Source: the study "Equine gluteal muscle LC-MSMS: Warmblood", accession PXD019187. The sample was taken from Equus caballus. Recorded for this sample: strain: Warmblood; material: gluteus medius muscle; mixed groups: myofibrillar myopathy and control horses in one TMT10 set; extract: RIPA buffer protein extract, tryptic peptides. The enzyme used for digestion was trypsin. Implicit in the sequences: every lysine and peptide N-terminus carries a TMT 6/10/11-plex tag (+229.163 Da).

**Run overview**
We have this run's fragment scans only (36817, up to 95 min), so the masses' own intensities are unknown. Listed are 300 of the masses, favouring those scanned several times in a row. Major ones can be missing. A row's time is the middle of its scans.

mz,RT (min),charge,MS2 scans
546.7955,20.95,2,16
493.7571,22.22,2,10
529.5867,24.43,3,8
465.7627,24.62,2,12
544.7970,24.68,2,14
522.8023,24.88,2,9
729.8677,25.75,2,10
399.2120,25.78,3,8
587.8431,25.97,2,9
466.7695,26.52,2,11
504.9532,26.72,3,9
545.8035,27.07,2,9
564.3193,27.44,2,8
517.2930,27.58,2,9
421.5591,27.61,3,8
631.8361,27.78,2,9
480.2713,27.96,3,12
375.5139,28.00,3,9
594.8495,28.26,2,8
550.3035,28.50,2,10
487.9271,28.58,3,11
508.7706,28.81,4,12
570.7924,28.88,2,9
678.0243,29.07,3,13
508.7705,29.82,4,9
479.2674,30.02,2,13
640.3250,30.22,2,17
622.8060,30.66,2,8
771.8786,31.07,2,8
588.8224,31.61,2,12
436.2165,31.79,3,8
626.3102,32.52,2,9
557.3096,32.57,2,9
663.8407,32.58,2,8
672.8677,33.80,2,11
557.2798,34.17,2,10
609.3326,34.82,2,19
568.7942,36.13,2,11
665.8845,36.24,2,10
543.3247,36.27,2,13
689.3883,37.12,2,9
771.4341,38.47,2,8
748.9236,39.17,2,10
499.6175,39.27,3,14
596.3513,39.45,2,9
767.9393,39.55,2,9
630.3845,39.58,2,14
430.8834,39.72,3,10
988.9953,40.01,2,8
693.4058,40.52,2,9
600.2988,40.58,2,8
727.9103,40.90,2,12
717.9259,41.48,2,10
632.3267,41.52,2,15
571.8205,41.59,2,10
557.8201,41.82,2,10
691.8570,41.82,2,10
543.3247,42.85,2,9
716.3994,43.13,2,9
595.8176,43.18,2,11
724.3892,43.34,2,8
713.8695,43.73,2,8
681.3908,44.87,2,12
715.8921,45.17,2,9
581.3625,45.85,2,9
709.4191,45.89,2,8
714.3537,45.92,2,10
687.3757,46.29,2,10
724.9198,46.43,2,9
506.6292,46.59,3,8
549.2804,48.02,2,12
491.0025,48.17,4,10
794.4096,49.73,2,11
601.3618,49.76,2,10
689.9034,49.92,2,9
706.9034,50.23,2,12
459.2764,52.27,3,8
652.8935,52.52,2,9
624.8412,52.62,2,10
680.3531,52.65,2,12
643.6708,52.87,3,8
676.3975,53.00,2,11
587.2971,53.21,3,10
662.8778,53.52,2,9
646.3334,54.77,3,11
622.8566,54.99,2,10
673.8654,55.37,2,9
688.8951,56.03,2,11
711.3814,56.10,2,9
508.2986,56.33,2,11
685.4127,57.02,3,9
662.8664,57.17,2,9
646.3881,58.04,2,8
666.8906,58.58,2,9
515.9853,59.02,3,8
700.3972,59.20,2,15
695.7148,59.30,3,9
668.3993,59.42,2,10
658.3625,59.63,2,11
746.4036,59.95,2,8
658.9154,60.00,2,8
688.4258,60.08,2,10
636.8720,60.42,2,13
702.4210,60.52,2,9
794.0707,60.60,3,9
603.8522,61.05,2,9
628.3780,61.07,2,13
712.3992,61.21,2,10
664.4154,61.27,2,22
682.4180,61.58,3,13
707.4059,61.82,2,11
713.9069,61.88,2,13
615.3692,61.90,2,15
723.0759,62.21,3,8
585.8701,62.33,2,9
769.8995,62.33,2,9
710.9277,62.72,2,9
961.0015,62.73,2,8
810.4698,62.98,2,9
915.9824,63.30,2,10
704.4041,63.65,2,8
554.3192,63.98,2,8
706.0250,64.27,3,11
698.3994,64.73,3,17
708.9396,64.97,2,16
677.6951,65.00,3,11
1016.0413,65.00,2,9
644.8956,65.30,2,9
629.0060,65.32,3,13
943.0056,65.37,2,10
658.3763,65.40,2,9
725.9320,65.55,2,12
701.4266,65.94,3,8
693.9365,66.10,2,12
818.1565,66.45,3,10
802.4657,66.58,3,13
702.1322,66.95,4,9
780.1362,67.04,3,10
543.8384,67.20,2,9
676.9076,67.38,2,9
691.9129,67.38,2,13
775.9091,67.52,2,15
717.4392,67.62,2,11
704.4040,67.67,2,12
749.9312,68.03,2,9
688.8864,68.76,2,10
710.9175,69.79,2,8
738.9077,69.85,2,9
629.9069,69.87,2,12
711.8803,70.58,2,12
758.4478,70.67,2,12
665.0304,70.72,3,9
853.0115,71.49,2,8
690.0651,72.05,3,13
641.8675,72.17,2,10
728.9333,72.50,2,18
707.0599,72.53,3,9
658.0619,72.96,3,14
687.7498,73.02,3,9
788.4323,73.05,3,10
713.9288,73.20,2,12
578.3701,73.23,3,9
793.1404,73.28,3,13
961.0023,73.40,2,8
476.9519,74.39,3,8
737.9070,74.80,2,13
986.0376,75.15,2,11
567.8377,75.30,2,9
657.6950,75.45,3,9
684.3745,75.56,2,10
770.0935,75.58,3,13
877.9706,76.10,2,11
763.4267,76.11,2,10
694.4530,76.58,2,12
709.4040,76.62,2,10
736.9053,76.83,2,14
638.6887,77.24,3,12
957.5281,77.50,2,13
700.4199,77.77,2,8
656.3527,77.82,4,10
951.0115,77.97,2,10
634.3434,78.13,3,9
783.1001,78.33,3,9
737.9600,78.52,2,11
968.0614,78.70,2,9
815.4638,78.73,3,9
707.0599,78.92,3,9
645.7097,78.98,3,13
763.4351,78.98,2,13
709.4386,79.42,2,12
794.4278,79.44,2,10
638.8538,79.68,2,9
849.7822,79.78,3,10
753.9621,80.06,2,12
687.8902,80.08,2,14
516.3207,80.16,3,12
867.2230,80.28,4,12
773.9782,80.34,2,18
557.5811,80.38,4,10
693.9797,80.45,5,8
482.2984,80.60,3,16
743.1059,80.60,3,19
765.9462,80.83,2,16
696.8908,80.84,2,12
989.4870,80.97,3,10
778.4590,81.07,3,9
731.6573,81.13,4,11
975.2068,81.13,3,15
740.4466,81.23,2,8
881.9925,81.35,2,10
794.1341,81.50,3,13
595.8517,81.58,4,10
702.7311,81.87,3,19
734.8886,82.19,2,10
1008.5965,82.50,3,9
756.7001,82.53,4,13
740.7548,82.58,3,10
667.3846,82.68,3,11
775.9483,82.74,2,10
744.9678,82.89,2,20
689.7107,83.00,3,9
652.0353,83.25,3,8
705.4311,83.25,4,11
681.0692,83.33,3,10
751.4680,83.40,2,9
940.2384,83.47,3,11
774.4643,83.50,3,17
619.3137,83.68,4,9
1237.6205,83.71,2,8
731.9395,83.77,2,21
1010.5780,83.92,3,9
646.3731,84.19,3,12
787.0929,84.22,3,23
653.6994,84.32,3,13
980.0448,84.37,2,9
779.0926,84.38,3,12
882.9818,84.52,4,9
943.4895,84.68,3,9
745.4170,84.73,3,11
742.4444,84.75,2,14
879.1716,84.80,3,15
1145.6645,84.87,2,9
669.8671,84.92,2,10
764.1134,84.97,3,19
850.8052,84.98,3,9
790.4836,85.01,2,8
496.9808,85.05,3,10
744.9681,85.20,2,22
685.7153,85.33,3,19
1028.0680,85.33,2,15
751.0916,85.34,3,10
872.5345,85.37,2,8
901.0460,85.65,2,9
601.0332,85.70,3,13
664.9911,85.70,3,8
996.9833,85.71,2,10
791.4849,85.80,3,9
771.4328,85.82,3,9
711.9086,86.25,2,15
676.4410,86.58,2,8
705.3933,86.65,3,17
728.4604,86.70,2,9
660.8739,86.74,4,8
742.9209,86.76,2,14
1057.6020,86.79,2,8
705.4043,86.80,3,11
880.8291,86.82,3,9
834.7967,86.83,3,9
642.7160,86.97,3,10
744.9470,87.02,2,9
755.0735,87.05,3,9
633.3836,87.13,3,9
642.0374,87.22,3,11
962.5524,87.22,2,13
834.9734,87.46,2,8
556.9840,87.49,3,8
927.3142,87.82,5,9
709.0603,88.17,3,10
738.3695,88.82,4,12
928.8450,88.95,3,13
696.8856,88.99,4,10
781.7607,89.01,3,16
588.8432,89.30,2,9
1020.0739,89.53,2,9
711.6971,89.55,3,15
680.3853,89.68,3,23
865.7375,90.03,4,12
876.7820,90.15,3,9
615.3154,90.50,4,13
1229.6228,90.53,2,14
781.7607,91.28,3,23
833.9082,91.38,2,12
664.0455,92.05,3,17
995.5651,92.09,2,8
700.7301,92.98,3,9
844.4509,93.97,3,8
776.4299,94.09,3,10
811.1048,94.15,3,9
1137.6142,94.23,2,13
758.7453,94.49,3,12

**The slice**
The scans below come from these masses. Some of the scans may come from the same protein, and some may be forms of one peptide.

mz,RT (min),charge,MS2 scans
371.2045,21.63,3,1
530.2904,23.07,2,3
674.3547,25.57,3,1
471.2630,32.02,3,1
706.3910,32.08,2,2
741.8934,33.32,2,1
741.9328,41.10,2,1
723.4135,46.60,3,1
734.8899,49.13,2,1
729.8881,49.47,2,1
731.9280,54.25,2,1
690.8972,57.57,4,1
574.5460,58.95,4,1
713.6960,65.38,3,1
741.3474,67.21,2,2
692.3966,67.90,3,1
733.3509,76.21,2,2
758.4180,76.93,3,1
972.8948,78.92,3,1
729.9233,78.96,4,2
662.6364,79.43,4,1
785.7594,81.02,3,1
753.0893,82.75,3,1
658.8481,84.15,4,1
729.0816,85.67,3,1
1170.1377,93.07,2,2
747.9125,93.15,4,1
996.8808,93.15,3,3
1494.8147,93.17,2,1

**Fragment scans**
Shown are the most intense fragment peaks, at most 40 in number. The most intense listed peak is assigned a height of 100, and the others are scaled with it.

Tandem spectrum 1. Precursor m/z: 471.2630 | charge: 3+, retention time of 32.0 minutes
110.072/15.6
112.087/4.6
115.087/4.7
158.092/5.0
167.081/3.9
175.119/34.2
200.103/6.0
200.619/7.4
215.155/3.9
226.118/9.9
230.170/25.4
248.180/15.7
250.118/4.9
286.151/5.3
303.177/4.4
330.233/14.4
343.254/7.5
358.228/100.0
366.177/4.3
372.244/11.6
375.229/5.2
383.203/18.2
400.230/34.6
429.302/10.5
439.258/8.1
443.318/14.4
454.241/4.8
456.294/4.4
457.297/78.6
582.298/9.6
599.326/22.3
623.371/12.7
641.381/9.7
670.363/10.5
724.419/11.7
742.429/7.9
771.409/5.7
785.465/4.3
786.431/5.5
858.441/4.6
Best match: QVPSTAQAPQR
Estimated probability: 99%
Next best: none close
From: Protein phosphatase 1F (PPM1F, F6XCC6)
Peak assignments:
| m/z | ion |
|---|---|
| 358.23 | b1 |
| 457.30 | b2 |
| 400.23 | y3 |
| 175.12 | y1 |
| 230.17 | tag ion |
| 599.33 | y5 |
| 383.20 | y3-NH3 |
| 330.23 | a1 |
| 623.37 | b4-H2O |
| 724.42 | b5-H2O |
| 429.30 | a2 |
| 670.36 | y6 |
| 226.12 | internal PQ |
| 641.38 | b4 |
| 582.30 | y5-NH3 |
| 742.43 | b5 |
| 200.62 | y3²⁺ |
| 200.10 | internal AQ |
| 771.41 | y7 |
| 286.15 | y2-NH3 |
| 158.09 | y1-NH3 |
| 454.24 | y4-NH3 |
| 858.44 | y8 |
| 112.09 | Imm-R-NH3 |
| 303.18 | y2 |

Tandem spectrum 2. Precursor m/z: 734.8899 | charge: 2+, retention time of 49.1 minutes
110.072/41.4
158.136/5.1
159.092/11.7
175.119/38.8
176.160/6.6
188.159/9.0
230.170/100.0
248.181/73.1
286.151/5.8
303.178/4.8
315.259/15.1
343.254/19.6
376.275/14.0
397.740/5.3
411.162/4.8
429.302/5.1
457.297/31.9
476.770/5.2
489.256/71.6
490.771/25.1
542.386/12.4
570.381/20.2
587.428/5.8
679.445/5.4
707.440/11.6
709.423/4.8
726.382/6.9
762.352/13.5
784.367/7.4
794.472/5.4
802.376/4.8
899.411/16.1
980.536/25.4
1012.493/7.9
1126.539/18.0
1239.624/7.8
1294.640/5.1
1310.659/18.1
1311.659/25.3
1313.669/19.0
Best match: LNLHSADWQR
Estimated probability: 99%
Next best: none close
From: Dystrophin (DMD, A0A9L0RJK9)
Peak assignments:
| m/z | ion |
|---|---|
| 230.17 | tag ion |
| 489.26 | y3 |
| 110.07 | Imm-H |
| 175.12 | y1 |
| 457.30 | b2 |
| 980.54 | b7 |
| 490.77 | b7²⁺ |
| 570.38 | b3 |
| 343.25 | b1 |
| 1126.54 | y9 |
| 899.41 | y7 |
| 315.26 | a1 |
| 762.35 | y6 |
| 542.39 | a3 |
| 159.09 | Imm-W |
| 707.44 | b4 |
| 1012.49 | y8 |
| 726.38 | parent-NH3²⁺ |
| 286.15 | y2-NH3 |
| 794.47 | b5 |
| 679.45 | a4 |
| 397.74 | b5²⁺ |
| 429.30 | a2 |
| 303.18 | y2 |
| 411.16 | internal HSAD |

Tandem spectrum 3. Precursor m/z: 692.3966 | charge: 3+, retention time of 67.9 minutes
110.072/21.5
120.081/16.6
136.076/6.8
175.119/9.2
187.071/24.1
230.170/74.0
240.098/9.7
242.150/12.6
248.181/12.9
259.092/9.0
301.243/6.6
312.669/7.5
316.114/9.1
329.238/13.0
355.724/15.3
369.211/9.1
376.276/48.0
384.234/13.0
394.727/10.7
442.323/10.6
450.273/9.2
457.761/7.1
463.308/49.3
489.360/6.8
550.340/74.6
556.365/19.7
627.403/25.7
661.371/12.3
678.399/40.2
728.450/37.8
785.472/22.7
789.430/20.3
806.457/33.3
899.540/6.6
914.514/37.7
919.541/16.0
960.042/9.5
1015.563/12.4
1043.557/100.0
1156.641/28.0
Best match: VLNATGEEIIQQSSK
Estimated probability: 99%
Next best: none close
From: Dystrophin (DMD, A0A9L0RJK9)
Peak assignments:
| m/z | ion |
|---|---|
| 1043.56 | b8 |
| 550.34 | y3 |
| 230.17 | tag ion |
| 463.31 | y2 |
| 376.28 | y1 |
| 678.40 | y4 |
| 728.45 | b5 |
| 914.51 | b7 |
| 806.46 | y5 |
| 1156.64 | b9 |
| 627.40 | b4 |
| 187.07 | internal GE |
| 785.47 | b6 |
| 789.43 | y5-NH3 |
| 556.37 | b3 |
| 919.54 | y6 |
| 329.24 | b1 |
| 242.15 | internal IQ |
| 1015.56 | a8 |
| 661.37 | y4-NH3 |
| 394.73 | y5-H2O²⁺ |
| 442.32 | b2 |
| 316.11 | internal GEE |
| 259.09 | internal EE |
| 301.24 | a1 |

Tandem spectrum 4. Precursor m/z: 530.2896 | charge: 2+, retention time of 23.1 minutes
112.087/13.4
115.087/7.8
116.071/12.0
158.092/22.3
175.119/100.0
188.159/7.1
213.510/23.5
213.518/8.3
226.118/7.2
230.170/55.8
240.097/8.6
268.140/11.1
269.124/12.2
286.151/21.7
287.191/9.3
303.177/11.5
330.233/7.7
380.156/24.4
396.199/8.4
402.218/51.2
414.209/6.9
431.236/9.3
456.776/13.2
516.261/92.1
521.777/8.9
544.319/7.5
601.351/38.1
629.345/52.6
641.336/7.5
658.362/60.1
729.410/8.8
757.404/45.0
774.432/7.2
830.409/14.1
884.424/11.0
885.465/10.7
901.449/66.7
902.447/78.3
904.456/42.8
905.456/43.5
Best match: GDNLQQR
Estimated probability: 99%
Next best: none close
From: Dystrophin (DMD, A0A9L0RJK9)
Peak assignments:
| m/z | ion |
|---|---|
| 175.12 | y1 |
| 516.26 | b3 |
| 658.36 | y5 |
| 230.17 | tag ion |
| 629.35 | b4 |
| 402.22 | b2 |
| 757.40 | b5 |
| 601.35 | a4 |
| 158.09 | y1-NH3 |
| 286.15 | y2-NH3 |
| 112.09 | Imm-R-NH3 |
| 303.18 | y2 |
| 885.47 | b6 |
| 287.19 | b1 |
| 431.24 | y3 |
| 521.78 | parent-NH3²⁺ |
| 729.41 | a5 |
| 544.32 | y4 |
| 641.34 | y5-NH3 |
| 414.21 | y3-NH3 |

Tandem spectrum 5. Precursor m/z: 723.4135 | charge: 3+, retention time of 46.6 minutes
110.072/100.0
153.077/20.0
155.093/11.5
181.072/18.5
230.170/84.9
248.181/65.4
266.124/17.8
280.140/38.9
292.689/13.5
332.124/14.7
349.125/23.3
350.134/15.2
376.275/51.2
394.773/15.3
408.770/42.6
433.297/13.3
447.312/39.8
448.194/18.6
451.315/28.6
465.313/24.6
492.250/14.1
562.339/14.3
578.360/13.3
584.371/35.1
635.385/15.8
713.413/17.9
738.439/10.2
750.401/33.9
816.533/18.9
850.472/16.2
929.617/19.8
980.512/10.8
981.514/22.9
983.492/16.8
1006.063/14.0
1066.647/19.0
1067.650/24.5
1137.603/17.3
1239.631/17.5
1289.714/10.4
Best match: KTQIPENWEHAK
Estimated probability: 99%
Next best: none close
From: Dystrophin (DMD, A0A9L0RJK9)
Peak assignments:
| m/z | ion |
|---|---|
| 110.07 | Imm-H |
| 230.17 | tag ion |
| 376.28 | y1 |
| 408.77 | b3²⁺ |
| 447.31 | y2 |
| 584.37 | y3 |
| 465.31 | b4²⁺ |
| 929.62 | b4 |
| 816.53 | b3 |
| 713.41 | y4 |
| 1239.63 | y8 |
| 635.39 | b7²⁺ |
| 292.69 | y3²⁺ |
| 578.36 | b6²⁺ |

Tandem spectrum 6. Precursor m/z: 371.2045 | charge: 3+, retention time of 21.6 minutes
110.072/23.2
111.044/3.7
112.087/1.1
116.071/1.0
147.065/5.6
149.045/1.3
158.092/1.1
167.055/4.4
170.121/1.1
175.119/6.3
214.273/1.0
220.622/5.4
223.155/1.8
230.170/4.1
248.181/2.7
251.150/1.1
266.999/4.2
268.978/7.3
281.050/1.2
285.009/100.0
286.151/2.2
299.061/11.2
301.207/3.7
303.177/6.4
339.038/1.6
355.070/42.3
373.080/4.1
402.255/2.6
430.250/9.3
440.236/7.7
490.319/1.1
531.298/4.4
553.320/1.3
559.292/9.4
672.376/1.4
Best match: AEELHQR
Estimated probability: 99%
Next best: none close
From: Tubulin-specific chaperone C (TBCC, A0A9L0SNS5)
Peak assignments:
| m/z | ion |
|---|---|
| 110.07 | Imm-H |
| 559.29 | b3 |
| 430.25 | b2 |
| 440.24 | y3 |
| 303.18 | y2 |
| 175.12 | y1 |
| 220.62 | y3²⁺ |
| 531.30 | a3 |
| 230.17 | tag ion |
| 301.21 | b1 |
| 402.26 | a2 |
| 286.15 | y2-NH3 |
| 672.38 | b4 |
| 553.32 | y4 |
| 112.09 | Imm-R-NH3 |
| 158.09 | y1-NH3 |

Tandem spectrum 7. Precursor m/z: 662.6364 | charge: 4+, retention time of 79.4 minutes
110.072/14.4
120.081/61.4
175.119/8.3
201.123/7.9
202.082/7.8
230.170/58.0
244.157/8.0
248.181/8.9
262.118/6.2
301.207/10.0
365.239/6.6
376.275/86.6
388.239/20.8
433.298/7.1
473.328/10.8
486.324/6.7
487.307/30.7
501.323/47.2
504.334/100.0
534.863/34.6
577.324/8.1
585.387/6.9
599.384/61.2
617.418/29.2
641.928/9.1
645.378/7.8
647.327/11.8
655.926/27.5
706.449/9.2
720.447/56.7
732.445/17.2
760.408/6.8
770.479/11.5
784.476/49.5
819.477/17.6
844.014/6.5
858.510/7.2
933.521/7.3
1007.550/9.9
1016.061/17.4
Best match: ASIPLKELEQFNSDIQK
Estimated probability: 99%
Next best: none close
From: Dystrophin (DMD, A0A9L0RJK9)
Peak assignments:
| m/z | ion |
|---|---|
| 504.33 | y2 |
| 376.28 | y1 |
| 120.08 | Imm-F |
| 599.38 | b7²⁺ |
| 230.17 | tag ion |
| 720.45 | b9²⁺ |
| 784.48 | b10²⁺ |
| 501.32 | b3 |
| 534.86 | b6²⁺ |
| 487.31 | y2-NH3 |
| 617.42 | y3 |
| 655.93 | b8²⁺ |
| 388.24 | b2 |
| 819.48 | y5 |
| 1016.06 | b14²⁺ |
| 732.45 | y4 |
| 473.33 | a3 |
| 301.21 | b1 |
| 1007.55 | b14-NH3²⁺ |
| 244.16 | y2-NH3²⁺ |
| 201.12 | internal SI |
| 202.08 | internal NS |
| 933.52 | y6 |
| 486.32 | y2-H2O |
| 262.12 | internal FN |

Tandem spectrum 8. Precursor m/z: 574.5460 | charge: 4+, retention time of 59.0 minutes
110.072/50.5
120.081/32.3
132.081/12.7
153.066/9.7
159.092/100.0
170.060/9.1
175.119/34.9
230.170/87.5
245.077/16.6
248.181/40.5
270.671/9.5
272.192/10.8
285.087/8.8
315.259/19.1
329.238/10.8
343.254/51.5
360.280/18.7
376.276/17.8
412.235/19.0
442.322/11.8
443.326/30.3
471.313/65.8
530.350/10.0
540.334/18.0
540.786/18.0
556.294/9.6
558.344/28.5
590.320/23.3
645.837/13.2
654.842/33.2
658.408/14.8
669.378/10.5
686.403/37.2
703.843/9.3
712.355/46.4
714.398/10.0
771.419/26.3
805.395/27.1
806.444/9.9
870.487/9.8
Best match: IQSQWDEVQEHLQNRR
Estimated probability: 99%
Next best: none close
From: Dystrophin (DMD, A0A9L0RJK9)
Peak assignments:
| m/z | ion |
|---|---|
| 159.09 | Imm-W |
| 230.17 | tag ion |
| 471.31 | b2 |
| 343.25 | b1 |
| 110.07 | Imm-H |
| 712.36 | y11²⁺ |
| 686.40 | b4 |
| 175.12 | y1 |
| 654.84 | y10²⁺ |
| 558.34 | b3 |
| 805.40 | b11²⁺ |
| 590.32 | y9²⁺ |
| 315.26 | a1 |
| 412.24 | y6²⁺ |
| 540.79 | y8²⁺ |
| 540.33 | b3-H2O |
| 245.08 | internal DE |
| 658.41 | a4 |
| 645.84 | y10-H2O²⁺ |
| 669.38 | b4-NH3 |
| 530.35 | a3 |
| 806.44 | y6-NH3 |
| 556.29 | y4-NH3 |
| 703.84 | y11-NH3²⁺ |

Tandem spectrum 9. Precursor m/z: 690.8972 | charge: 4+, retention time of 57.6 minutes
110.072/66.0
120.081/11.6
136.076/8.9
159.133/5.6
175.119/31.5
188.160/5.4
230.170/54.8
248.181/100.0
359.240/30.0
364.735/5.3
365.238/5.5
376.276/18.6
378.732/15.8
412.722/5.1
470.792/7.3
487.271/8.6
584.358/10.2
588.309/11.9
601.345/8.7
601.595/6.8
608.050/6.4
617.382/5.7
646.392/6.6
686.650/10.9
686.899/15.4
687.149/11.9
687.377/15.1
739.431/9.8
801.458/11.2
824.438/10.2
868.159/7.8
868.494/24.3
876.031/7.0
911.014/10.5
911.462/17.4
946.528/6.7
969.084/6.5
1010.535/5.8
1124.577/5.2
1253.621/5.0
Best match: ALRGEIAPLKENVSHVNDLAR
Estimated probability: 99%
Next best: none close
From: Dystrophin (DMD, A0A9L0RJK9)
Peak assignments:
| m/z | ion |
|---|---|
| 110.07 | Imm-H |
| 230.17 | tag ion |
| 175.12 | y1 |
| 359.24 | y3 |
| 911.46 | y8 |
| 378.73 | b5²⁺ |
| 686.90 | parent-NH3⁴⁺ iso1 |
| 687.38 | y6 |
| 687.15 | parent-NH3⁴⁺ iso2 |
| 588.31 | y5 |
| 801.46 | b18³⁺ |
| 686.65 | parent-NH3⁴⁺ |
| 911.01 | y14²⁺ |
| 824.44 | y7 |
| 584.36 | b12³⁺ |
| 739.43 | b5-NH3 |
| 601.35 | internal KEN |
| 470.79 | b7²⁺ |
| 876.03 | b12²⁺ |
| 946.53 | y15²⁺ |
| 646.39 | b14³⁺ |
| 969.08 | b14²⁺ |
| 1010.54 | y9 |
| 617.38 | b13³⁺ |
| 1124.58 | y10 |
| 412.72 | y7²⁺ |
| 1253.62 | y11 |

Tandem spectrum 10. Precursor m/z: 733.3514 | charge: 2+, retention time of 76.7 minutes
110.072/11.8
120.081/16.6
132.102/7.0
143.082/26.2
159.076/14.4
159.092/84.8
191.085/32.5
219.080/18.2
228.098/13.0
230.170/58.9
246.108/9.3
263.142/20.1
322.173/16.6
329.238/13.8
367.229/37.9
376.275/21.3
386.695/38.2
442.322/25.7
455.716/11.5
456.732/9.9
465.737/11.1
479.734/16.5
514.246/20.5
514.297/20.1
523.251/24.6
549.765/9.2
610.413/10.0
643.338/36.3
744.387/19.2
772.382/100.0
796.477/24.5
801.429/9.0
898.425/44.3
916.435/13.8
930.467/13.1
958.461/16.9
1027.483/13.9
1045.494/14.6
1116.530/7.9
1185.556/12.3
Best match: HFEEWSASML
Estimated probability: 99%
Next best: none close
From: Cytochrome c oxidase subunit 2 (MT-CO2, P48660)
Peak assignments:
| m/z | ion |
|---|---|
| 772.38 | b4 |
| 159.09 | Imm-W |
| 230.17 | tag ion |
| 367.23 | b1 |
| 643.34 | b3 |
| 191.09 | internal SM-CO |
| 523.25 | b6²⁺ |
| 514.25 | b6-H2O²⁺ |
| 514.30 | b2 |
| 263.14 | y2 |
| 744.39 | a4 |
| 219.08 | internal SM |
| 958.46 | b5 |
| 120.08 | Imm-F |
| 479.73 | b5²⁺ |
| 1045.49 | b6 |
| 159.08 | internal SA |
| 1027.48 | b6-H2O |
| 930.47 | a5 |
| 228.10 | internal SAS-H2O |
| 1185.56 | b8-H2O |
| 110.07 | Imm-H |
| 246.11 | internal SAS |
| 549.77 | b7-H2O²⁺ |
| 1116.53 | b7 |
| 132.10 | y1 |

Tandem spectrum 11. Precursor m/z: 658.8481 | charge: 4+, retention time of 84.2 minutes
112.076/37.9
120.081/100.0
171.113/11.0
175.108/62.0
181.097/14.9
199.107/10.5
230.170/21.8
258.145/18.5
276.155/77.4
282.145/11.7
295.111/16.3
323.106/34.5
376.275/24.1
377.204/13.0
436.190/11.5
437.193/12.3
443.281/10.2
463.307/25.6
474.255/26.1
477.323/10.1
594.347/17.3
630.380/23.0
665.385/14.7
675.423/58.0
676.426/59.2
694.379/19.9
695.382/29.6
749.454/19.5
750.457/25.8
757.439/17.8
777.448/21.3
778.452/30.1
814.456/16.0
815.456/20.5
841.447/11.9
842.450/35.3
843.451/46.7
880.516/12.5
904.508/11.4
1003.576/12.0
Best match: NVVSQFVSSM(+15.99)SASADVLAMSK
Estimated probability: 90%
Next best: none close
From: Cytochrome b-c1 complex subunit Rieske, mitochondrial (UQCRFS1, F6QGE9)
Peak assignments:
| m/z | ion |
|---|---|
| 120.08 | Imm-F |
| 463.31 | y2 |
| 376.28 | y1 |
| 230.17 | tag ion |
| 757.44 | b5 |
| 594.35 | y3 |
| 665.39 | y4 |
| 1003.58 | b7 |
| 904.51 | b6 |
| 443.28 | b2 |

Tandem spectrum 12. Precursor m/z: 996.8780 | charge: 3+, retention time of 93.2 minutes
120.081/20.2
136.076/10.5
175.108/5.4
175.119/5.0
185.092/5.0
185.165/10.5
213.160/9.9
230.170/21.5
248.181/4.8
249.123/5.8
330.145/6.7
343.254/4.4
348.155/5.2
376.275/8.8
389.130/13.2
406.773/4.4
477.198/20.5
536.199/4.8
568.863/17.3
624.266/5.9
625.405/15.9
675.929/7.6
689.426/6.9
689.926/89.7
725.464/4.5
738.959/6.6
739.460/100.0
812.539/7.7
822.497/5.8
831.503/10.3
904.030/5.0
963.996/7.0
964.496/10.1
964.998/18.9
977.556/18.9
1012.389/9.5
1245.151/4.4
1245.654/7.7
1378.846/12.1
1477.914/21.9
Best match: KGPAPLNLEVPSYEFTGDDLVIVG
Estimated probability: 90%
Next best: none close
From: Cytochrome b-c1 complex subunit Rieske, mitochondrial (UQCRFS1, F6QGE9)
Peak assignments:
| m/z | ion |
|---|---|
| 739.46 | b10²⁺ |
| 689.93 | b9²⁺ |
| 1477.91 | b10 |
| 230.17 | tag ion |
| 477.20 | internal PSYE |
| 120.08 | Imm-F |
| 977.56 | b14²⁺ |
| 568.86 | b7²⁺ |
| 625.41 | b8²⁺ |
| 389.13 | internal TGDD |
| 1378.85 | b9 |
| 185.17 | internal LV-CO |
| 136.08 | Imm-Y |
| 831.50 | b12²⁺ |
| 213.16 | internal LV |
| 812.54 | b4 |
| 1245.65 | b19²⁺ iso1 |
| 330.15 | internal PSY-H2O |
| 624.27 | internal PSYEF |
| 822.50 | b12-H2O²⁺ |
| 249.12 | internal FT |
| 175.11 | y2 |
| 348.16 | internal PSY |
| 185.09 | internal PS |
| 904.03 | b13-H2O²⁺ |
| 1245.15 | b19²⁺ |
| 406.77 | b4²⁺ |

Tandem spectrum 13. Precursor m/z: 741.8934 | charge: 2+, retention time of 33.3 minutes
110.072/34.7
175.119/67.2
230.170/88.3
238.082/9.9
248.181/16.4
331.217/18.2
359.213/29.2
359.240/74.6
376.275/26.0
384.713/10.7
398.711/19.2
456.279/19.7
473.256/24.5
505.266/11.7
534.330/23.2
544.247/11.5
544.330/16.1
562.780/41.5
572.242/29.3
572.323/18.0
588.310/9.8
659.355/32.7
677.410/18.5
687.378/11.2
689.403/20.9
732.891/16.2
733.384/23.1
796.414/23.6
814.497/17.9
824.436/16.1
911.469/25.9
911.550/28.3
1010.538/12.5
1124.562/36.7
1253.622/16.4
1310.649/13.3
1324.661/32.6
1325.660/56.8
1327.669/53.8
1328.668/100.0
Compared with scan 9, the neutral mass is about 1277.79 Da lighter. Recurring here: scan 9's y1, y3, y5, y6, y7, y8 and y9.
Best match: ENVSHVNDLAR
Estimated probability: 99%
Next best: none close
From: Dystrophin (DMD, A0A9L0RJK9)
Peak assignments:
| m/z | ion |
|---|---|
| 230.17 | tag ion |
| 359.24 | y3 |
| 175.12 | y1 |
| 562.78 | b8²⁺ |
| 1124.56 | b8 |
| 110.07 | Imm-H |
| 659.36 | b4 |
| 359.21 | b1 |
| 911.47 | y8 |
| 473.26 | b2 |
| 796.41 | b5 |
| 733.38 | parent-NH3²⁺ |
| 398.71 | b5²⁺ |
| 331.22 | a1 |
| 572.32 | b3 |
| 732.89 | parent-H2O²⁺ |
| 544.33 | a3 |
| 824.44 | y7 |
| 1010.54 | y9 |
| 505.27 | b7²⁺ |
| 687.38 | y6 |
| 588.31 | y5 |

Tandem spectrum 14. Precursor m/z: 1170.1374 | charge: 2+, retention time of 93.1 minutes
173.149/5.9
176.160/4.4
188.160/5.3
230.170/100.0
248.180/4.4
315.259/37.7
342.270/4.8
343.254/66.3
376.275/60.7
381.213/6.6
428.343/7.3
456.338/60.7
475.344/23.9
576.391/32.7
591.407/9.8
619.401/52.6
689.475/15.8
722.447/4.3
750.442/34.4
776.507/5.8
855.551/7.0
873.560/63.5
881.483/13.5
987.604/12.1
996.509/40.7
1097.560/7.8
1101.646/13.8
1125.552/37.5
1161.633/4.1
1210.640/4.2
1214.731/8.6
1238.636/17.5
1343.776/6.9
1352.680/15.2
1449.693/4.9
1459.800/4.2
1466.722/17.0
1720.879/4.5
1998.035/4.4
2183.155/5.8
Best match: ILYMMDEINNPSLTVK
Estimated probability: 99%
Next best: none close
From: Cytochrome c oxidase subunit 2 (MT-CO2, P48660)
Peak assignments:
| m/z | ion |
|---|---|
| 230.17 | tag ion |
| 343.25 | b1 |
| 873.56 | y6 |
| 456.34 | b2 |
| 376.28 | y1 |
| 619.40 | b3 |
| 996.51 | b6 |
| 315.26 | a1 |
| 1125.55 | b7 |
| 750.44 | b4 |
| 576.39 | y3 |
| 475.34 | y2 |
| 1238.64 | b8 |
| 1466.72 | b10 |
| 689.48 | y4 |
| 1352.68 | b9 |
| 1101.65 | y8 |
| 881.48 | b5 |
| 987.60 | y7 |
| 591.41 | a3 |
| 1214.73 | y9 |
| 1097.56 | a7 |
| 428.34 | a2 |
| 855.55 | y6-H2O |
| 1343.78 | y10 |
| 776.51 | y5 |
| 1449.69 | b10-NH3 |
| 1720.88 | y13 |
| 722.45 | a4 |
| 1210.64 | a8 |
| 1161.63 | parent-NH3²⁺ |

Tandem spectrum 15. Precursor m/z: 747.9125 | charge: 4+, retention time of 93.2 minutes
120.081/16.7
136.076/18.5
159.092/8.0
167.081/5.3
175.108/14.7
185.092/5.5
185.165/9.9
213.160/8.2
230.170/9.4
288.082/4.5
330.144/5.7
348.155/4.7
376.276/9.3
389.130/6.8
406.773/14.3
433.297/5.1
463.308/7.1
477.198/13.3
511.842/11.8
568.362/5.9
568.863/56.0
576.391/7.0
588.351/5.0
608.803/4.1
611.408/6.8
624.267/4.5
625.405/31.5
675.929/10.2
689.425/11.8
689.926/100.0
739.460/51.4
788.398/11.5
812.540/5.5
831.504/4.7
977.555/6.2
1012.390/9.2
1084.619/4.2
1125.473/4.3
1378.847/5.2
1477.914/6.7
Same neutral mass as scan 12, at another charge and at about the same time. The peaks in common include scan 12's b8²⁺, b9, b9²⁺, b10, b10²⁺, b12²⁺, b14²⁺ and y2.
Best match: KGPAPLNLEVPSYEFTGDDLVIVG
Estimated probability: 90%
Next best: none close
From: Cytochrome b-c1 complex subunit Rieske, mitochondrial (UQCRFS1, F6QGE9)
Peak assignments:
| m/z | ion |
|---|---|
| 689.93 | b9²⁺ |
| 568.86 | b7²⁺ |
| 739.46 | b10²⁺ |
| 625.41 | b8²⁺ |
| 136.08 | Imm-Y |
| 120.08 | Imm-F |
| 175.11 | y2 |
| 406.77 | b4²⁺ |
| 477.20 | internal PSYE |
| 511.84 | b6²⁺ |
| 185.17 | internal LV-CO |
| 230.17 | tag ion |
| 213.16 | internal LV |
| 389.13 | internal TGDD |
| 1477.91 | b10 |
| 977.56 | b14²⁺ |
| 330.14 | internal PSY-H2O |
| 812.54 | b4 |
| 185.09 | internal PS |
| 167.08 | internal PS-H2O |
| 1378.85 | b9 |
| 831.50 | b12²⁺ |
| 348.16 | internal PSY |
| 288.08 | internal GDD |
| 624.27 | internal PSYEF |

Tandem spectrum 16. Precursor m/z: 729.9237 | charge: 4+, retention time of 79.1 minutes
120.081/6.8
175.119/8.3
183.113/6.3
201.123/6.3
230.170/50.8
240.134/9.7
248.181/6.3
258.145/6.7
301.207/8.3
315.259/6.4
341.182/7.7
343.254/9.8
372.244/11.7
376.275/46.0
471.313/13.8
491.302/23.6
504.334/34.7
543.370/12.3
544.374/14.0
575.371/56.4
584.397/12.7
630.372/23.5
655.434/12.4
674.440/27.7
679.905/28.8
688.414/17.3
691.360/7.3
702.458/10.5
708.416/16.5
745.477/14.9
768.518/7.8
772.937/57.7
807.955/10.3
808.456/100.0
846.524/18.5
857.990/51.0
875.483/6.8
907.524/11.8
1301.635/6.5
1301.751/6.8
Best match: TKEQVTNVGEAVVTGVTAVAQK
Estimated probability: 99%
Next best: none close
From: Gamma-synuclein (SNCA, A0A3Q2HXE8)
Peak assignments:
| m/z | ion |
|---|---|
| 808.46 | b11²⁺ |
| 772.94 | b10²⁺ |
| 575.37 | y3 |
| 857.99 | b12²⁺ |
| 230.17 | tag ion |
| 376.28 | y1 |
| 504.33 | y2 |
| 679.91 | b8²⁺ |
| 674.44 | y4 |
| 630.37 | b7²⁺ |
| 846.52 | y6 |
| 708.42 | b9²⁺ |
| 745.48 | y5 |
| 907.52 | b13²⁺ |
| 240.13 | internal VTG-H2O |
| 258.15 | internal VTG |
| 183.11 | internal VT-H2O |
| 201.12 | internal VT |

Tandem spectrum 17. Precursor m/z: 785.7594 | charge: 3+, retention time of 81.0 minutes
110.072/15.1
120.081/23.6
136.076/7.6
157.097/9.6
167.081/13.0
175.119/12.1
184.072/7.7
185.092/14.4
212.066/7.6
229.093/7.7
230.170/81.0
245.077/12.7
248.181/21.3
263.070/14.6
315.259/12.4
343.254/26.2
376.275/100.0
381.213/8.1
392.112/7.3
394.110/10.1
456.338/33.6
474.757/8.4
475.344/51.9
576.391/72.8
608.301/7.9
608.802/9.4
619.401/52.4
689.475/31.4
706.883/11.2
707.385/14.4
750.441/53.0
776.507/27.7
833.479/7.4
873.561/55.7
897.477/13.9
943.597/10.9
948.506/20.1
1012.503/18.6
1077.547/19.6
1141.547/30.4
Relative to scan 14, this peptide measures about 16.00 Da heavier. Shared peaks include scan 14's b3, b4, y1, y2, y3, y4, y5 and y6. Moved by the same mass: scan 14's b5 to 897.48, b6 to 1012.50, b7 to 1141.55.
Best match: ILYMM(+15.99)DEINNPSLTVK
Estimated probability: 98%
Next best: none close
From: Cytochrome c oxidase subunit 2 (MT-CO2, P48660)
Peak assignments:
| m/z | ion |
|---|---|
| 376.28 | y1 |
| 230.17 | tag ion |
| 576.39 | y3 |
| 873.56 | y6 |
| 750.44 | b4 |
| 619.40 | b3 |
| 475.34 | y2 |
| 456.34 | b2 |
| 689.48 | y4 |
| 1141.55 | b7 |
| 776.51 | y5 |
| 343.25 | b1 |
| 948.51 | b6-CH4SO |
| 1077.55 | b7-CH4SO |
| 1012.50 | b6 |
| 263.07 | internal M(+15.99)D |
| 185.09 | internal PS |
| 897.48 | b5 |
| 167.08 | internal PS-H2O |
| 245.08 | internal DE |
| 315.26 | a1 |
| 394.11 | internal MM(+15.99)D |
| 157.10 | internal PS-CO |
| 229.09 | internal NN |
| 136.08 | Imm-Y |
| 833.48 | b5-CH4SO |
| 392.11 | internal M(+15.99)DE |

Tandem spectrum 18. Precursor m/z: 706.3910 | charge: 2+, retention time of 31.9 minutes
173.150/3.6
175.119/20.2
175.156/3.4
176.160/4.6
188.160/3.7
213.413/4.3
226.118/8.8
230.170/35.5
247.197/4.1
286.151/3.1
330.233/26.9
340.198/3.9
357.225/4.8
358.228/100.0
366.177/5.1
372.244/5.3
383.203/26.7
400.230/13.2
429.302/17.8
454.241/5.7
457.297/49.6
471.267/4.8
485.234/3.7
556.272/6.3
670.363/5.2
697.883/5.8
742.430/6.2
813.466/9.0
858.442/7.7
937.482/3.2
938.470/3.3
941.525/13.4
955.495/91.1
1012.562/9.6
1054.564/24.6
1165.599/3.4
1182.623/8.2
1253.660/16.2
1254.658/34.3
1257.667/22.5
The same neutral mass as scan 1, at another charge and at about the same time. The peaks in common include that scan's b1, b2, b5, y1, y3, y6 and y8.
Best match: QVPSTAQAPQR
Estimated probability: 99%
Next best: none close
From: Protein phosphatase 1F (PPM1F, F6XCC6)
Peak assignments:
| m/z | ion |
|---|---|
| 358.23 | b1 |
| 955.50 | y9 |
| 457.30 | b2 |
| 230.17 | tag ion |
| 330.23 | a1 |
| 383.20 | y3-NH3 |
| 1054.56 | y10 |
| 175.12 | y1 |
| 429.30 | a2 |
| 941.53 | b7 |
| 400.23 | y3 |
| 1012.56 | b8 |
| 813.47 | b6 |
| 226.12 | internal PQ |
| 858.44 | y8 |
| 556.27 | internal PSTAQA |
| 742.43 | b5 |
| 697.88 | parent-NH3²⁺ |
| 454.24 | y4-NH3 |
| 670.36 | y6 |
| 471.27 | y4 |
| 485.23 | internal PSTAQ |
| 938.47 | y9-NH3 |
| 937.48 | y9-H2O |
| 286.15 | y2-NH3 |

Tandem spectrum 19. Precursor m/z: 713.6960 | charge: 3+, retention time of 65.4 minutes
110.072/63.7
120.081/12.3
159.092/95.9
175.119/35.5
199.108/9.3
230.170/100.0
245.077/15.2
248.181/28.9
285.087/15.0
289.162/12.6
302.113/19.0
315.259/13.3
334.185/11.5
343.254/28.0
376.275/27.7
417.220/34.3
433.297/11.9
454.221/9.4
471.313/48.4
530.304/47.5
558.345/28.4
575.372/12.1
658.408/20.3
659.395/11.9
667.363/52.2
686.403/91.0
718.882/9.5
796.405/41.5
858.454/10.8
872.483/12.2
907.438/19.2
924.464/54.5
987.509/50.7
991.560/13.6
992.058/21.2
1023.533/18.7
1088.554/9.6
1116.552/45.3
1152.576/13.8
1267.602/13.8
Relative to scan 8, this peptide measures about 156.09 Da lighter. Shared peaks include scan 8's b1, b2, b3, b4 and y1. Shifted by that mass, divided by the ion's charge: that scan's y6²⁺ to 334.19 (y5²⁺ here).
Best match: IQSQWDEVQEHLQNR
Estimated probability: 99%
Next best: none close
From: Dystrophin (DMD, A0A9L0RJK9)
Peak assignments:
| m/z | ion |
|---|---|
| 230.17 | tag ion |
| 159.09 | Imm-W |
| 686.40 | b4 |
| 110.07 | Imm-H |
| 924.46 | y7 |
| 667.36 | y5 |
| 987.51 | b6 |
| 471.31 | b2 |
| 530.30 | y4 |
| 1116.55 | b7 |
| 796.41 | y6 |
| 175.12 | y1 |
| 417.22 | y3 |
| 558.35 | b3 |
| 343.25 | b1 |
| 658.41 | a4 |
| 907.44 | y7-NH3 |
| 302.11 | internal WD |
| 1023.53 | y8 |
| 245.08 | internal DE |
| 1152.58 | y9 |
| 1267.60 | y10 |
| 315.26 | a1 |
| 289.16 | y2 |
| 872.48 | b5 |
| 334.19 | y5²⁺ |
| 1088.55 | a7 |
| 454.22 | y7-NH3²⁺ |

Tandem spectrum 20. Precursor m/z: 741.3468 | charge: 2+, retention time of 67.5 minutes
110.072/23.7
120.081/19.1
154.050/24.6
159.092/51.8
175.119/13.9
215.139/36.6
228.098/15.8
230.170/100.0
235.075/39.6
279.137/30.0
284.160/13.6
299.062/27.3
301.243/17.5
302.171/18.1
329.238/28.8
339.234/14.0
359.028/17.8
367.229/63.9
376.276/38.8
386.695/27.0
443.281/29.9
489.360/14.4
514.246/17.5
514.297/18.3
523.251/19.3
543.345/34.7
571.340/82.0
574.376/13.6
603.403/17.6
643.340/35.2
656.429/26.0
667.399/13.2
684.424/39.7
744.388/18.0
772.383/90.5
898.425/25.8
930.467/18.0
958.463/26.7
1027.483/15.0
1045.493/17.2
Compared with scan 10, this peptide measures about 15.99 Da heavier. The peaks in common include that scan's b1, b2, b3, b4, b5, b6 and b6²⁺. Shifted by that mass: that scan's y2 to 279.14.
Best match: HFEEWSASM(+15.99)L
Estimated probability: 99%
Next best: none close
From: Cytochrome c oxidase subunit 2 (MT-CO2, P48660)
Peak assignments:
| m/z | ion |
|---|---|
| 230.17 | tag ion |
| 772.38 | b4 |
| 367.23 | b1 |
| 159.09 | Imm-W |
| 215.14 | y2-CH4SO |
| 643.34 | b3 |
| 279.14 | y2 |
| 958.46 | b5 |
| 110.07 | Imm-H |
| 523.25 | b6²⁺ |
| 120.08 | Imm-F |
| 514.30 | b2 |
| 302.17 | y3-CH4SO |
| 930.47 | a5 |
| 744.39 | a4 |
| 514.25 | b6-H2O²⁺ |
| 1045.49 | b6 |
| 1027.48 | b6-H2O |
| 339.23 | a1 |

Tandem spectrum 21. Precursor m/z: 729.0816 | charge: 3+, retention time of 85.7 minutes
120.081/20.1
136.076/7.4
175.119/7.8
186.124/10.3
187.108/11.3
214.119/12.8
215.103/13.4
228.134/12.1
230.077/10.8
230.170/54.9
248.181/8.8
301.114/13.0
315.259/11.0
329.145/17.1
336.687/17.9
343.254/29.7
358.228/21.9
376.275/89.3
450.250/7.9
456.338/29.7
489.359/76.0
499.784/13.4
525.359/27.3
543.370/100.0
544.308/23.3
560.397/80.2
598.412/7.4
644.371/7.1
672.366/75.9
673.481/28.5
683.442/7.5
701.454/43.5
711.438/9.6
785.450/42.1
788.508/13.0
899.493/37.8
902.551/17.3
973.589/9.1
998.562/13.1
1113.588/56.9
Best match: QWQINVDVANDLALK
Estimated probability: 99%
Next best: none close
From: Dystrophin (DMD, A0A9L0RJK9)
Peak assignments:
| m/z | ion |
|---|---|
| 543.37 | y3-NH3 |
| 376.28 | y1 |
| 560.40 | y3 |
| 489.36 | y2 |
| 672.37 | b3 |
| 1113.59 | b7 |
| 230.17 | tag ion |
| 785.45 | b4 |
| 899.49 | b5 |
| 673.48 | y4 |
| 544.31 | b2 |
| 358.23 | b1 |
| 902.55 | y6 |
| 329.15 | internal NVD |
| 215.10 | internal VD |
| 998.56 | b6 |
| 301.11 | internal AND |
| 788.51 | y5 |
| 214.12 | internal NV |
| 228.13 | internal IN |
| 187.11 | internal VD-CO |
| 230.08 | internal ND |
| 186.12 | internal NV-CO |
| 973.59 | y7 |
| 644.37 | a3 |

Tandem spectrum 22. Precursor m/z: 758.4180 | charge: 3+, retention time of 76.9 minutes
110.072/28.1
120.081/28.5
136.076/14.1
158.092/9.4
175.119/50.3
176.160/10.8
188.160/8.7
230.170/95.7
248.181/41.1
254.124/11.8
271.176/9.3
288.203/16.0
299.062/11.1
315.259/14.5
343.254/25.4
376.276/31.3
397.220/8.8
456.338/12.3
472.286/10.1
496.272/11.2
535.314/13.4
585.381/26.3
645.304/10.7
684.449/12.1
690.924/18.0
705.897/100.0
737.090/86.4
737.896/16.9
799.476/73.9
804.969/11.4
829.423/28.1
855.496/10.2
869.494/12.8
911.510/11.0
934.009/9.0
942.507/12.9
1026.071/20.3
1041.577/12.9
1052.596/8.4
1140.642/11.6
Best match: LLEVDNRVVLPMEM(+15.99)TIR
Estimated probability: 80%
Next best: LLEVDNRVVLPM(+15.99)EMTIR - 20%
From: Cytochrome c oxidase subunit 2 (MT-CO2, P48660)
Peak assignments, taking the likeliest candidate:
| m/z | ion |
|---|---|
| 705.90 | y12-CH4SO²⁺ |
| 230.17 | tag ion |
| 737.09 | parent-CH4SO³⁺ |
| 799.48 | b5 |
| 175.12 | y1 |
| 829.42 | y7-CH4SO |
| 585.38 | b3 |
| 343.25 | b1 |
| 690.92 | b10²⁺ |
| 737.90 | y12²⁺ |
| 288.20 | y2 |
| 315.26 | a1 |
| 535.31 | b7²⁺ |
| 1041.58 | y9-CH4SO |
| 942.51 | y8-CH4SO |
| 869.49 | b13²⁺ |
| 456.34 | b2 |
| 684.45 | b4 |
| 1140.64 | y10-CH4SO |
| 804.97 | b12²⁺ |
| 472.29 | y4-CH4SO |
| 158.09 | y1-NH3 |
| 271.18 | y2-NH3 |
| 934.01 | b14-H2O²⁺ |
| 1052.60 | b7-NH3 |

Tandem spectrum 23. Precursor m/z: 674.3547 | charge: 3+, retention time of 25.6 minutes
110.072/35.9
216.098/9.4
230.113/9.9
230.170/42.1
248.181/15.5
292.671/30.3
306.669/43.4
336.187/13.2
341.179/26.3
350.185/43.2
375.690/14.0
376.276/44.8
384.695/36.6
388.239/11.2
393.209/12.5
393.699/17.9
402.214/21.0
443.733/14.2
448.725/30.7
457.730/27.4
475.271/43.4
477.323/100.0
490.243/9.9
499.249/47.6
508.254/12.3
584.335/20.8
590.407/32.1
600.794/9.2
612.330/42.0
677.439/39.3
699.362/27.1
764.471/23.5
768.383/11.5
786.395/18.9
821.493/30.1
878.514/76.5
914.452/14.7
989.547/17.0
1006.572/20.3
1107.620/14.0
Best match: ASSHSSQTQGGSSITK
Estimated probability: 99%
Next best: none close
From: Prelamin-A/C (LMNA, A0A9L0R6R8)
Peak assignments:
| m/z | ion |
|---|---|
| 477.32 | y2 |
| 878.51 | y7 |
| 499.25 | b8-H2O²⁺ |
| 376.28 | y1 |
| 306.67 | b4²⁺ |
| 475.27 | b3 |
| 350.19 | b5²⁺ |
| 230.17 | tag ion |
| 612.33 | b4 |
| 677.44 | y4 |
| 384.70 | b6-H2O²⁺ |
| 110.07 | Imm-H |
| 590.41 | y3 |
| 448.73 | b7-H2O²⁺ |
| 821.49 | y6 |
| 457.73 | b7²⁺ |
| 699.36 | b5 |
| 341.18 | b5-H2O²⁺ |
| 764.47 | y5 |
| 584.34 | a4 |
| 1006.57 | y8 |
| 786.40 | b6 |
| 393.70 | b6²⁺ |
| 989.55 | y8-NH3 |
| 914.45 | b7 |
| 1107.62 | y9 |
| 508.25 | b8²⁺ |
| 768.38 | b6-H2O |
| 388.24 | b2 |
| 230.11 | internal QT |
| 216.10 | internal SQ |
| 600.79 | b10²⁺ |

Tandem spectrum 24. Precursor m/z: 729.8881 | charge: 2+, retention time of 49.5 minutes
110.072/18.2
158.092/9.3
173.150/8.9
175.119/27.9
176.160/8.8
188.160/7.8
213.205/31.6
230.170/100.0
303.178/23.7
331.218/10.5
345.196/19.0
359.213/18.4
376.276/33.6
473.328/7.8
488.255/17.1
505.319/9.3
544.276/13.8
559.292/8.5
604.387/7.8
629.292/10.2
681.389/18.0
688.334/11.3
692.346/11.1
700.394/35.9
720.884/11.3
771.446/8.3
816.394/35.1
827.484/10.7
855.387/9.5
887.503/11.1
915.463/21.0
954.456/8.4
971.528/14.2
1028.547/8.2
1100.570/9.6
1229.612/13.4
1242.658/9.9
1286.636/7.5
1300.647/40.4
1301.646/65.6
Best match: EEAEQVLGQAR
Estimated probability: 98%
Next best: none close
From: Dystrophin (DMD, A0A9L0RJK9)
Peak assignments:
| m/z | ion |
|---|---|
| 230.17 | tag ion |
| 816.39 | b5 |
| 175.12 | y1 |
| 915.46 | b6 |
| 359.21 | b1 |
| 488.26 | b2 |
| 971.53 | y9 |
| 720.88 | parent-H2O²⁺ |
| 688.33 | b4 |
| 331.22 | a1 |
| 1100.57 | y10 |
| 158.09 | y1-NH3 |
| 559.29 | b3 |
| 771.45 | y7 |
| 1028.55 | b7 |

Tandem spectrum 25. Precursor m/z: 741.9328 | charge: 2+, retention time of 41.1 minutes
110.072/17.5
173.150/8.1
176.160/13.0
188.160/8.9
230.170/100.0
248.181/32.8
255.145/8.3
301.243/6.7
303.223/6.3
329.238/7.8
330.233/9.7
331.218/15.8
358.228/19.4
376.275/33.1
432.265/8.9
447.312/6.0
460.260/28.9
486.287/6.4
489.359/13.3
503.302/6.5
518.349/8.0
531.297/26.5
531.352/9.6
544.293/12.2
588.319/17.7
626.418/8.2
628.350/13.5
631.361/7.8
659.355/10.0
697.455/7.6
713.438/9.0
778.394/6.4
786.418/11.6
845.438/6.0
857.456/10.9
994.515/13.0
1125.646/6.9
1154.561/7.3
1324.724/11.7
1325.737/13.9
Best match: QGEIEAHIK
Estimated probability: 99%
Next best: none close
From: Dystrophin (DMD, A0A9L0RJK9)
Peak assignments:
| m/z | ion |
|---|---|
| 230.17 | tag ion |
| 376.28 | y1 |
| 358.23 | b1 |
| 110.07 | Imm-H |
| 489.36 | y2 |
| 994.52 | b7 |
| 544.29 | b3 |
| 786.42 | b5 |
| 857.46 | b6 |
| 330.23 | a1 |
| 626.42 | y3 |
| 697.46 | y4 |
| 1125.65 | y8 |

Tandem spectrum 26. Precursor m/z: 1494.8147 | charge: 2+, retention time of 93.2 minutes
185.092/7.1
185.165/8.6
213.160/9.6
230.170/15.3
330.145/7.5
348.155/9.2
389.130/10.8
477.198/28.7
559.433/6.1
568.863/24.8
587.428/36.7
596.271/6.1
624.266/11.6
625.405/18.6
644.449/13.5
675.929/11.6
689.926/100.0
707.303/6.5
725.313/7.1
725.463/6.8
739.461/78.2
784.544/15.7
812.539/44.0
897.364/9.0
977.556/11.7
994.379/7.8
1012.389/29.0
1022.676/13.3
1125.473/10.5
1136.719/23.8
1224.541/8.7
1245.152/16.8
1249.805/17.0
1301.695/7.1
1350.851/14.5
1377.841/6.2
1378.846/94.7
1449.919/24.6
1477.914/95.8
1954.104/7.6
Same neutral mass as scan 12, at another charge and at about the same time. Shared peaks include scan 12's b4, b9, b10, b14²⁺ and b19²⁺.
Best match: KGPAPLNLEVPSYEFTGDDLVIVG
Estimated probability: 90%
Next best: none close
From: Cytochrome b-c1 complex subunit Rieske, mitochondrial (UQCRFS1, F6QGE9)
Peak assignments:
| m/z | ion |
|---|---|
| 1477.91 | b10 |
| 1378.85 | b9 |
| 812.54 | b4 |
| 587.43 | b1 |
| 477.20 | internal PSYE |
| 1449.92 | a10 |
| 1136.72 | b7 |
| 1249.81 | b8 |
| 1245.15 | b19²⁺ |
| 784.54 | a4 |
| 230.17 | tag ion |
| 1350.85 | a9 |
| 644.45 | b2 |
| 1022.68 | b6 |
| 977.56 | b14²⁺ |
| 624.27 | internal PSYEF |
| 389.13 | internal TGDD |
| 213.16 | internal LV |
| 348.16 | internal PSY |
| 185.17 | internal LV-CO |
| 1954.10 | b14 |
| 330.15 | internal PSY-H2O |
| 185.09 | internal PS |
| 1301.70 | b20²⁺ |
| 725.31 | internal PSYEFT |
| 559.43 | a1 |

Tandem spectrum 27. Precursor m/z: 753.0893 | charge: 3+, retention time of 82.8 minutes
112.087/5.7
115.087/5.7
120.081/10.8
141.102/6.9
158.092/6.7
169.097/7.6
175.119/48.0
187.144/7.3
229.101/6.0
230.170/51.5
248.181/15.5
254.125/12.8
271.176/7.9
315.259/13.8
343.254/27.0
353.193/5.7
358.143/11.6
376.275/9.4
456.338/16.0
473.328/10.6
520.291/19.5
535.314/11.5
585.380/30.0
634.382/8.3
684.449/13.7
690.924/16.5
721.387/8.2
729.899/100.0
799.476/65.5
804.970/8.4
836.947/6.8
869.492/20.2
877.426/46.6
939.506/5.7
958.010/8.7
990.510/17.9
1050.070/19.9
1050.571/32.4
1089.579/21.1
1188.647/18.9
Best match: LLEVDNRVVLPMEMTIR
Estimated probability: 99%
Next best: none close
From: Cytochrome c oxidase subunit 2 (MT-CO2, P48660)
Peak assignments:
| m/z | ion |
|---|---|
| 729.90 | y12²⁺ |
| 799.48 | b5 |
| 230.17 | tag ion |
| 175.12 | y1 |
| 877.43 | y7 |
| 585.38 | b3 |
| 343.25 | b1 |
| 1089.58 | y9 |
| 869.49 | b13²⁺ |
| 520.29 | y4 |
| 1188.65 | y10 |
| 990.51 | y8 |
| 690.92 | b10²⁺ |
| 456.34 | b2 |
| 315.26 | a1 |
| 684.45 | b4 |
| 358.14 | internal PME |
| 535.31 | b7²⁺ |
| 958.01 | y16²⁺ |
| 804.97 | b12²⁺ |
| 634.38 | b9²⁺ |
| 721.39 | y12-NH3²⁺ |
| 271.18 | y2-NH3 |
| 836.95 | y14²⁺ |
| 158.09 | y1-NH3 |
| 229.10 | internal PM |
| 112.09 | Imm-R-NH3 |

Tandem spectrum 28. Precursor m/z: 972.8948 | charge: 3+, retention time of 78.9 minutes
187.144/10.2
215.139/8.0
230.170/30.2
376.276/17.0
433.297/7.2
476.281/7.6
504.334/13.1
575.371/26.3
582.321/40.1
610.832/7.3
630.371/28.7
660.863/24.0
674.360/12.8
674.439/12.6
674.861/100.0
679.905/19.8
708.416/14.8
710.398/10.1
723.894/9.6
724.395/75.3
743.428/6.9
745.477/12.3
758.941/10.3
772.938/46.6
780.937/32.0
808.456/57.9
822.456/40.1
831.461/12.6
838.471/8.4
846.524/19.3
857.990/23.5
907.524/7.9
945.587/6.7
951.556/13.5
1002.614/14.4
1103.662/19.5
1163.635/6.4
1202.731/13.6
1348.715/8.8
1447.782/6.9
Same neutral mass as scan 16, in a different charge state and at about the same time. Shared peaks include that scan's b12²⁺, b13²⁺, y1, y2, y3, y4, y5 and y6.
Best match: TKEQVTNVGEAVVTGVTAVAQK
Estimated probability: 99%
Next best: none close
From: Gamma-synuclein (SNCA, A0A3Q2HXE8)
Peak assignments:
| m/z | ion |
|---|---|
| 808.46 | b11²⁺ |
| 772.94 | b10²⁺ |
| 230.17 | tag ion |
| 630.37 | b7²⁺ |
| 575.37 | y3 |
| 857.99 | b12²⁺ |
| 679.91 | b8²⁺ |
| 1103.66 | y9 |
| 846.52 | y6 |
| 376.28 | y1 |
| 708.42 | b9²⁺ |
| 1002.61 | y8 |
| 1202.73 | y10 |
| 504.33 | y2 |
| 674.44 | y4 |
| 745.48 | y5 |
| 907.52 | b13²⁺ |

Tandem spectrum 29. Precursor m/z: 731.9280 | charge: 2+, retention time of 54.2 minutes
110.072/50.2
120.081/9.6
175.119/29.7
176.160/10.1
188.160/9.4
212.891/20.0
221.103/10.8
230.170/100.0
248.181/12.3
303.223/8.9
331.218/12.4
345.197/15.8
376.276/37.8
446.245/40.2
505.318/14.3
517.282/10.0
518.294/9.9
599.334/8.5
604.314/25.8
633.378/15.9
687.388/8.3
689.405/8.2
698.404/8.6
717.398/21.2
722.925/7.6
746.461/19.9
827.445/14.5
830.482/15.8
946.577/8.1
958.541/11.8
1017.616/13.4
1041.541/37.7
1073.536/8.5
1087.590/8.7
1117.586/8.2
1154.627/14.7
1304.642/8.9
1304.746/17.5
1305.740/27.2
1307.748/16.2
Best match: TDASILQEK
Estimated probability: 99%
Next best: none close
From: Dystrophin (DMD, A0A9L0RJK9)
Peak assignments:
| m/z | ion |
|---|---|
| 230.17 | tag ion |
| 446.25 | b2 |
| 376.28 | y1 |
| 604.31 | b4 |
| 717.40 | b5 |
| 746.46 | y4 |
| 633.38 | y3 |
| 830.48 | b6 |
| 505.32 | y2 |
| 1017.62 | y7 |
| 331.22 | b1 |
| 958.54 | b7 |
| 517.28 | b3 |
| 303.22 | a1 |
| 1087.59 | b8 |
| 689.41 | a5 |
| 946.58 | y6 |
| 722.93 | parent-H2O²⁺ |
Likely interfering peptide: DQTLQEELTR, 2+, precursor 731.39. Ions: y1 175.12, y4 518.29, b4 687.39, b7 1073.54, y9 1117.59

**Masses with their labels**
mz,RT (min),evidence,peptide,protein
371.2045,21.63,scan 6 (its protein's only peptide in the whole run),AEELHQR,TBCC (rests on one peptide)
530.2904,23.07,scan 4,GDNLQQR,DMD
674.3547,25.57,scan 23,ASSHSSQTQGGSSITK,LMNA
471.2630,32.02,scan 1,QVPSTAQAPQR,PPM1F
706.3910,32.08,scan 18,QVPSTAQAPQR,PPM1F
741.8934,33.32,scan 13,ENVSHVNDLAR,DMD
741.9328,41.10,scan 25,QGEIEAHIK,DMD
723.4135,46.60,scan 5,KTQIPENWEHAK,DMD
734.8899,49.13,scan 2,LNLHSADWQR,DMD
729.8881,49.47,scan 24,EEAEQVLGQAR,DMD
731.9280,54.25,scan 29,TDASILQEK,DMD
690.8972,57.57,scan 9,ALRGEIAPLKENVSHVNDLAR,DMD
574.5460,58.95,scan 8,IQSQWDEVQEHLQNRR,DMD
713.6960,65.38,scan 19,IQSQWDEVQEHLQNR,DMD
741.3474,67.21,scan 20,HFEEWSASM(+15.99)L,MT-CO2
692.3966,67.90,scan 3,VLNATGEEIIQQSSK,DMD
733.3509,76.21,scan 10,HFEEWSASML,MT-CO2
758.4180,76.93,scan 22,LLEVDNRVVLPMEM(+15.99)TIR (site uncertain),MT-CO2
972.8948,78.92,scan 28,TKEQVTNVGEAVVTGVTAVAQK,SNCA
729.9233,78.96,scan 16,TKEQVTNVGEAVVTGVTAVAQK,SNCA
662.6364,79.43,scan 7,ASIPLKELEQFNSDIQK,DMD
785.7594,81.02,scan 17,ILYMM(+15.99)DEINNPSLTVK,MT-CO2
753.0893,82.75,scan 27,LLEVDNRVVLPMEMTIR,MT-CO2
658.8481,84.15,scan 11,NVVSQFVSSM(+15.99)SASADVLAMSK,UQCRFS1
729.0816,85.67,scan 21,QWQINVDVANDLALK,DMD
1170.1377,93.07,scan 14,ILYMMDEINNPSLTVK,MT-CO2
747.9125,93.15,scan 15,KGPAPLNLEVPSYEFTGDDLVIVG,UQCRFS1
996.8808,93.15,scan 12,KGPAPLNLEVPSYEFTGDDLVIVG,UQCRFS1
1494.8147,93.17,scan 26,KGPAPLNLEVPSYEFTGDDLVIVG,UQCRFS1

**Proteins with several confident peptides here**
- Scans 2, 3, 4, 5, 7, 8, 9, 13, 19, 21, 24, 25 and 29: 13 peptides of Dystrophin (DMD, A0A9L0RJK9). These scans cover residues 1918-1934, 1973-1979, 2271-2282, 2303-2326, 2455-2463, 2692-2707, 2725-2735, 2767-2781, 3053-3062 and 3115-3135 of its 3820 residues.
- Scans 10, 14, 17, 20, 22 and 27: 3 peptides of Cytochrome c oxidase subunit 2 (MT-CO2, P48660). These scans cover residues 83-98, 135-151 and 218-227 of its 227 residues.
- Scans 11, 12, 15 and 26: 2 peptides of Cytochrome b-c1 complex subunit Rieske, mitochondrial (UQCRFS1, F6QGE9). These scans cover residues 131-151 and 251-274 of its 274 residues.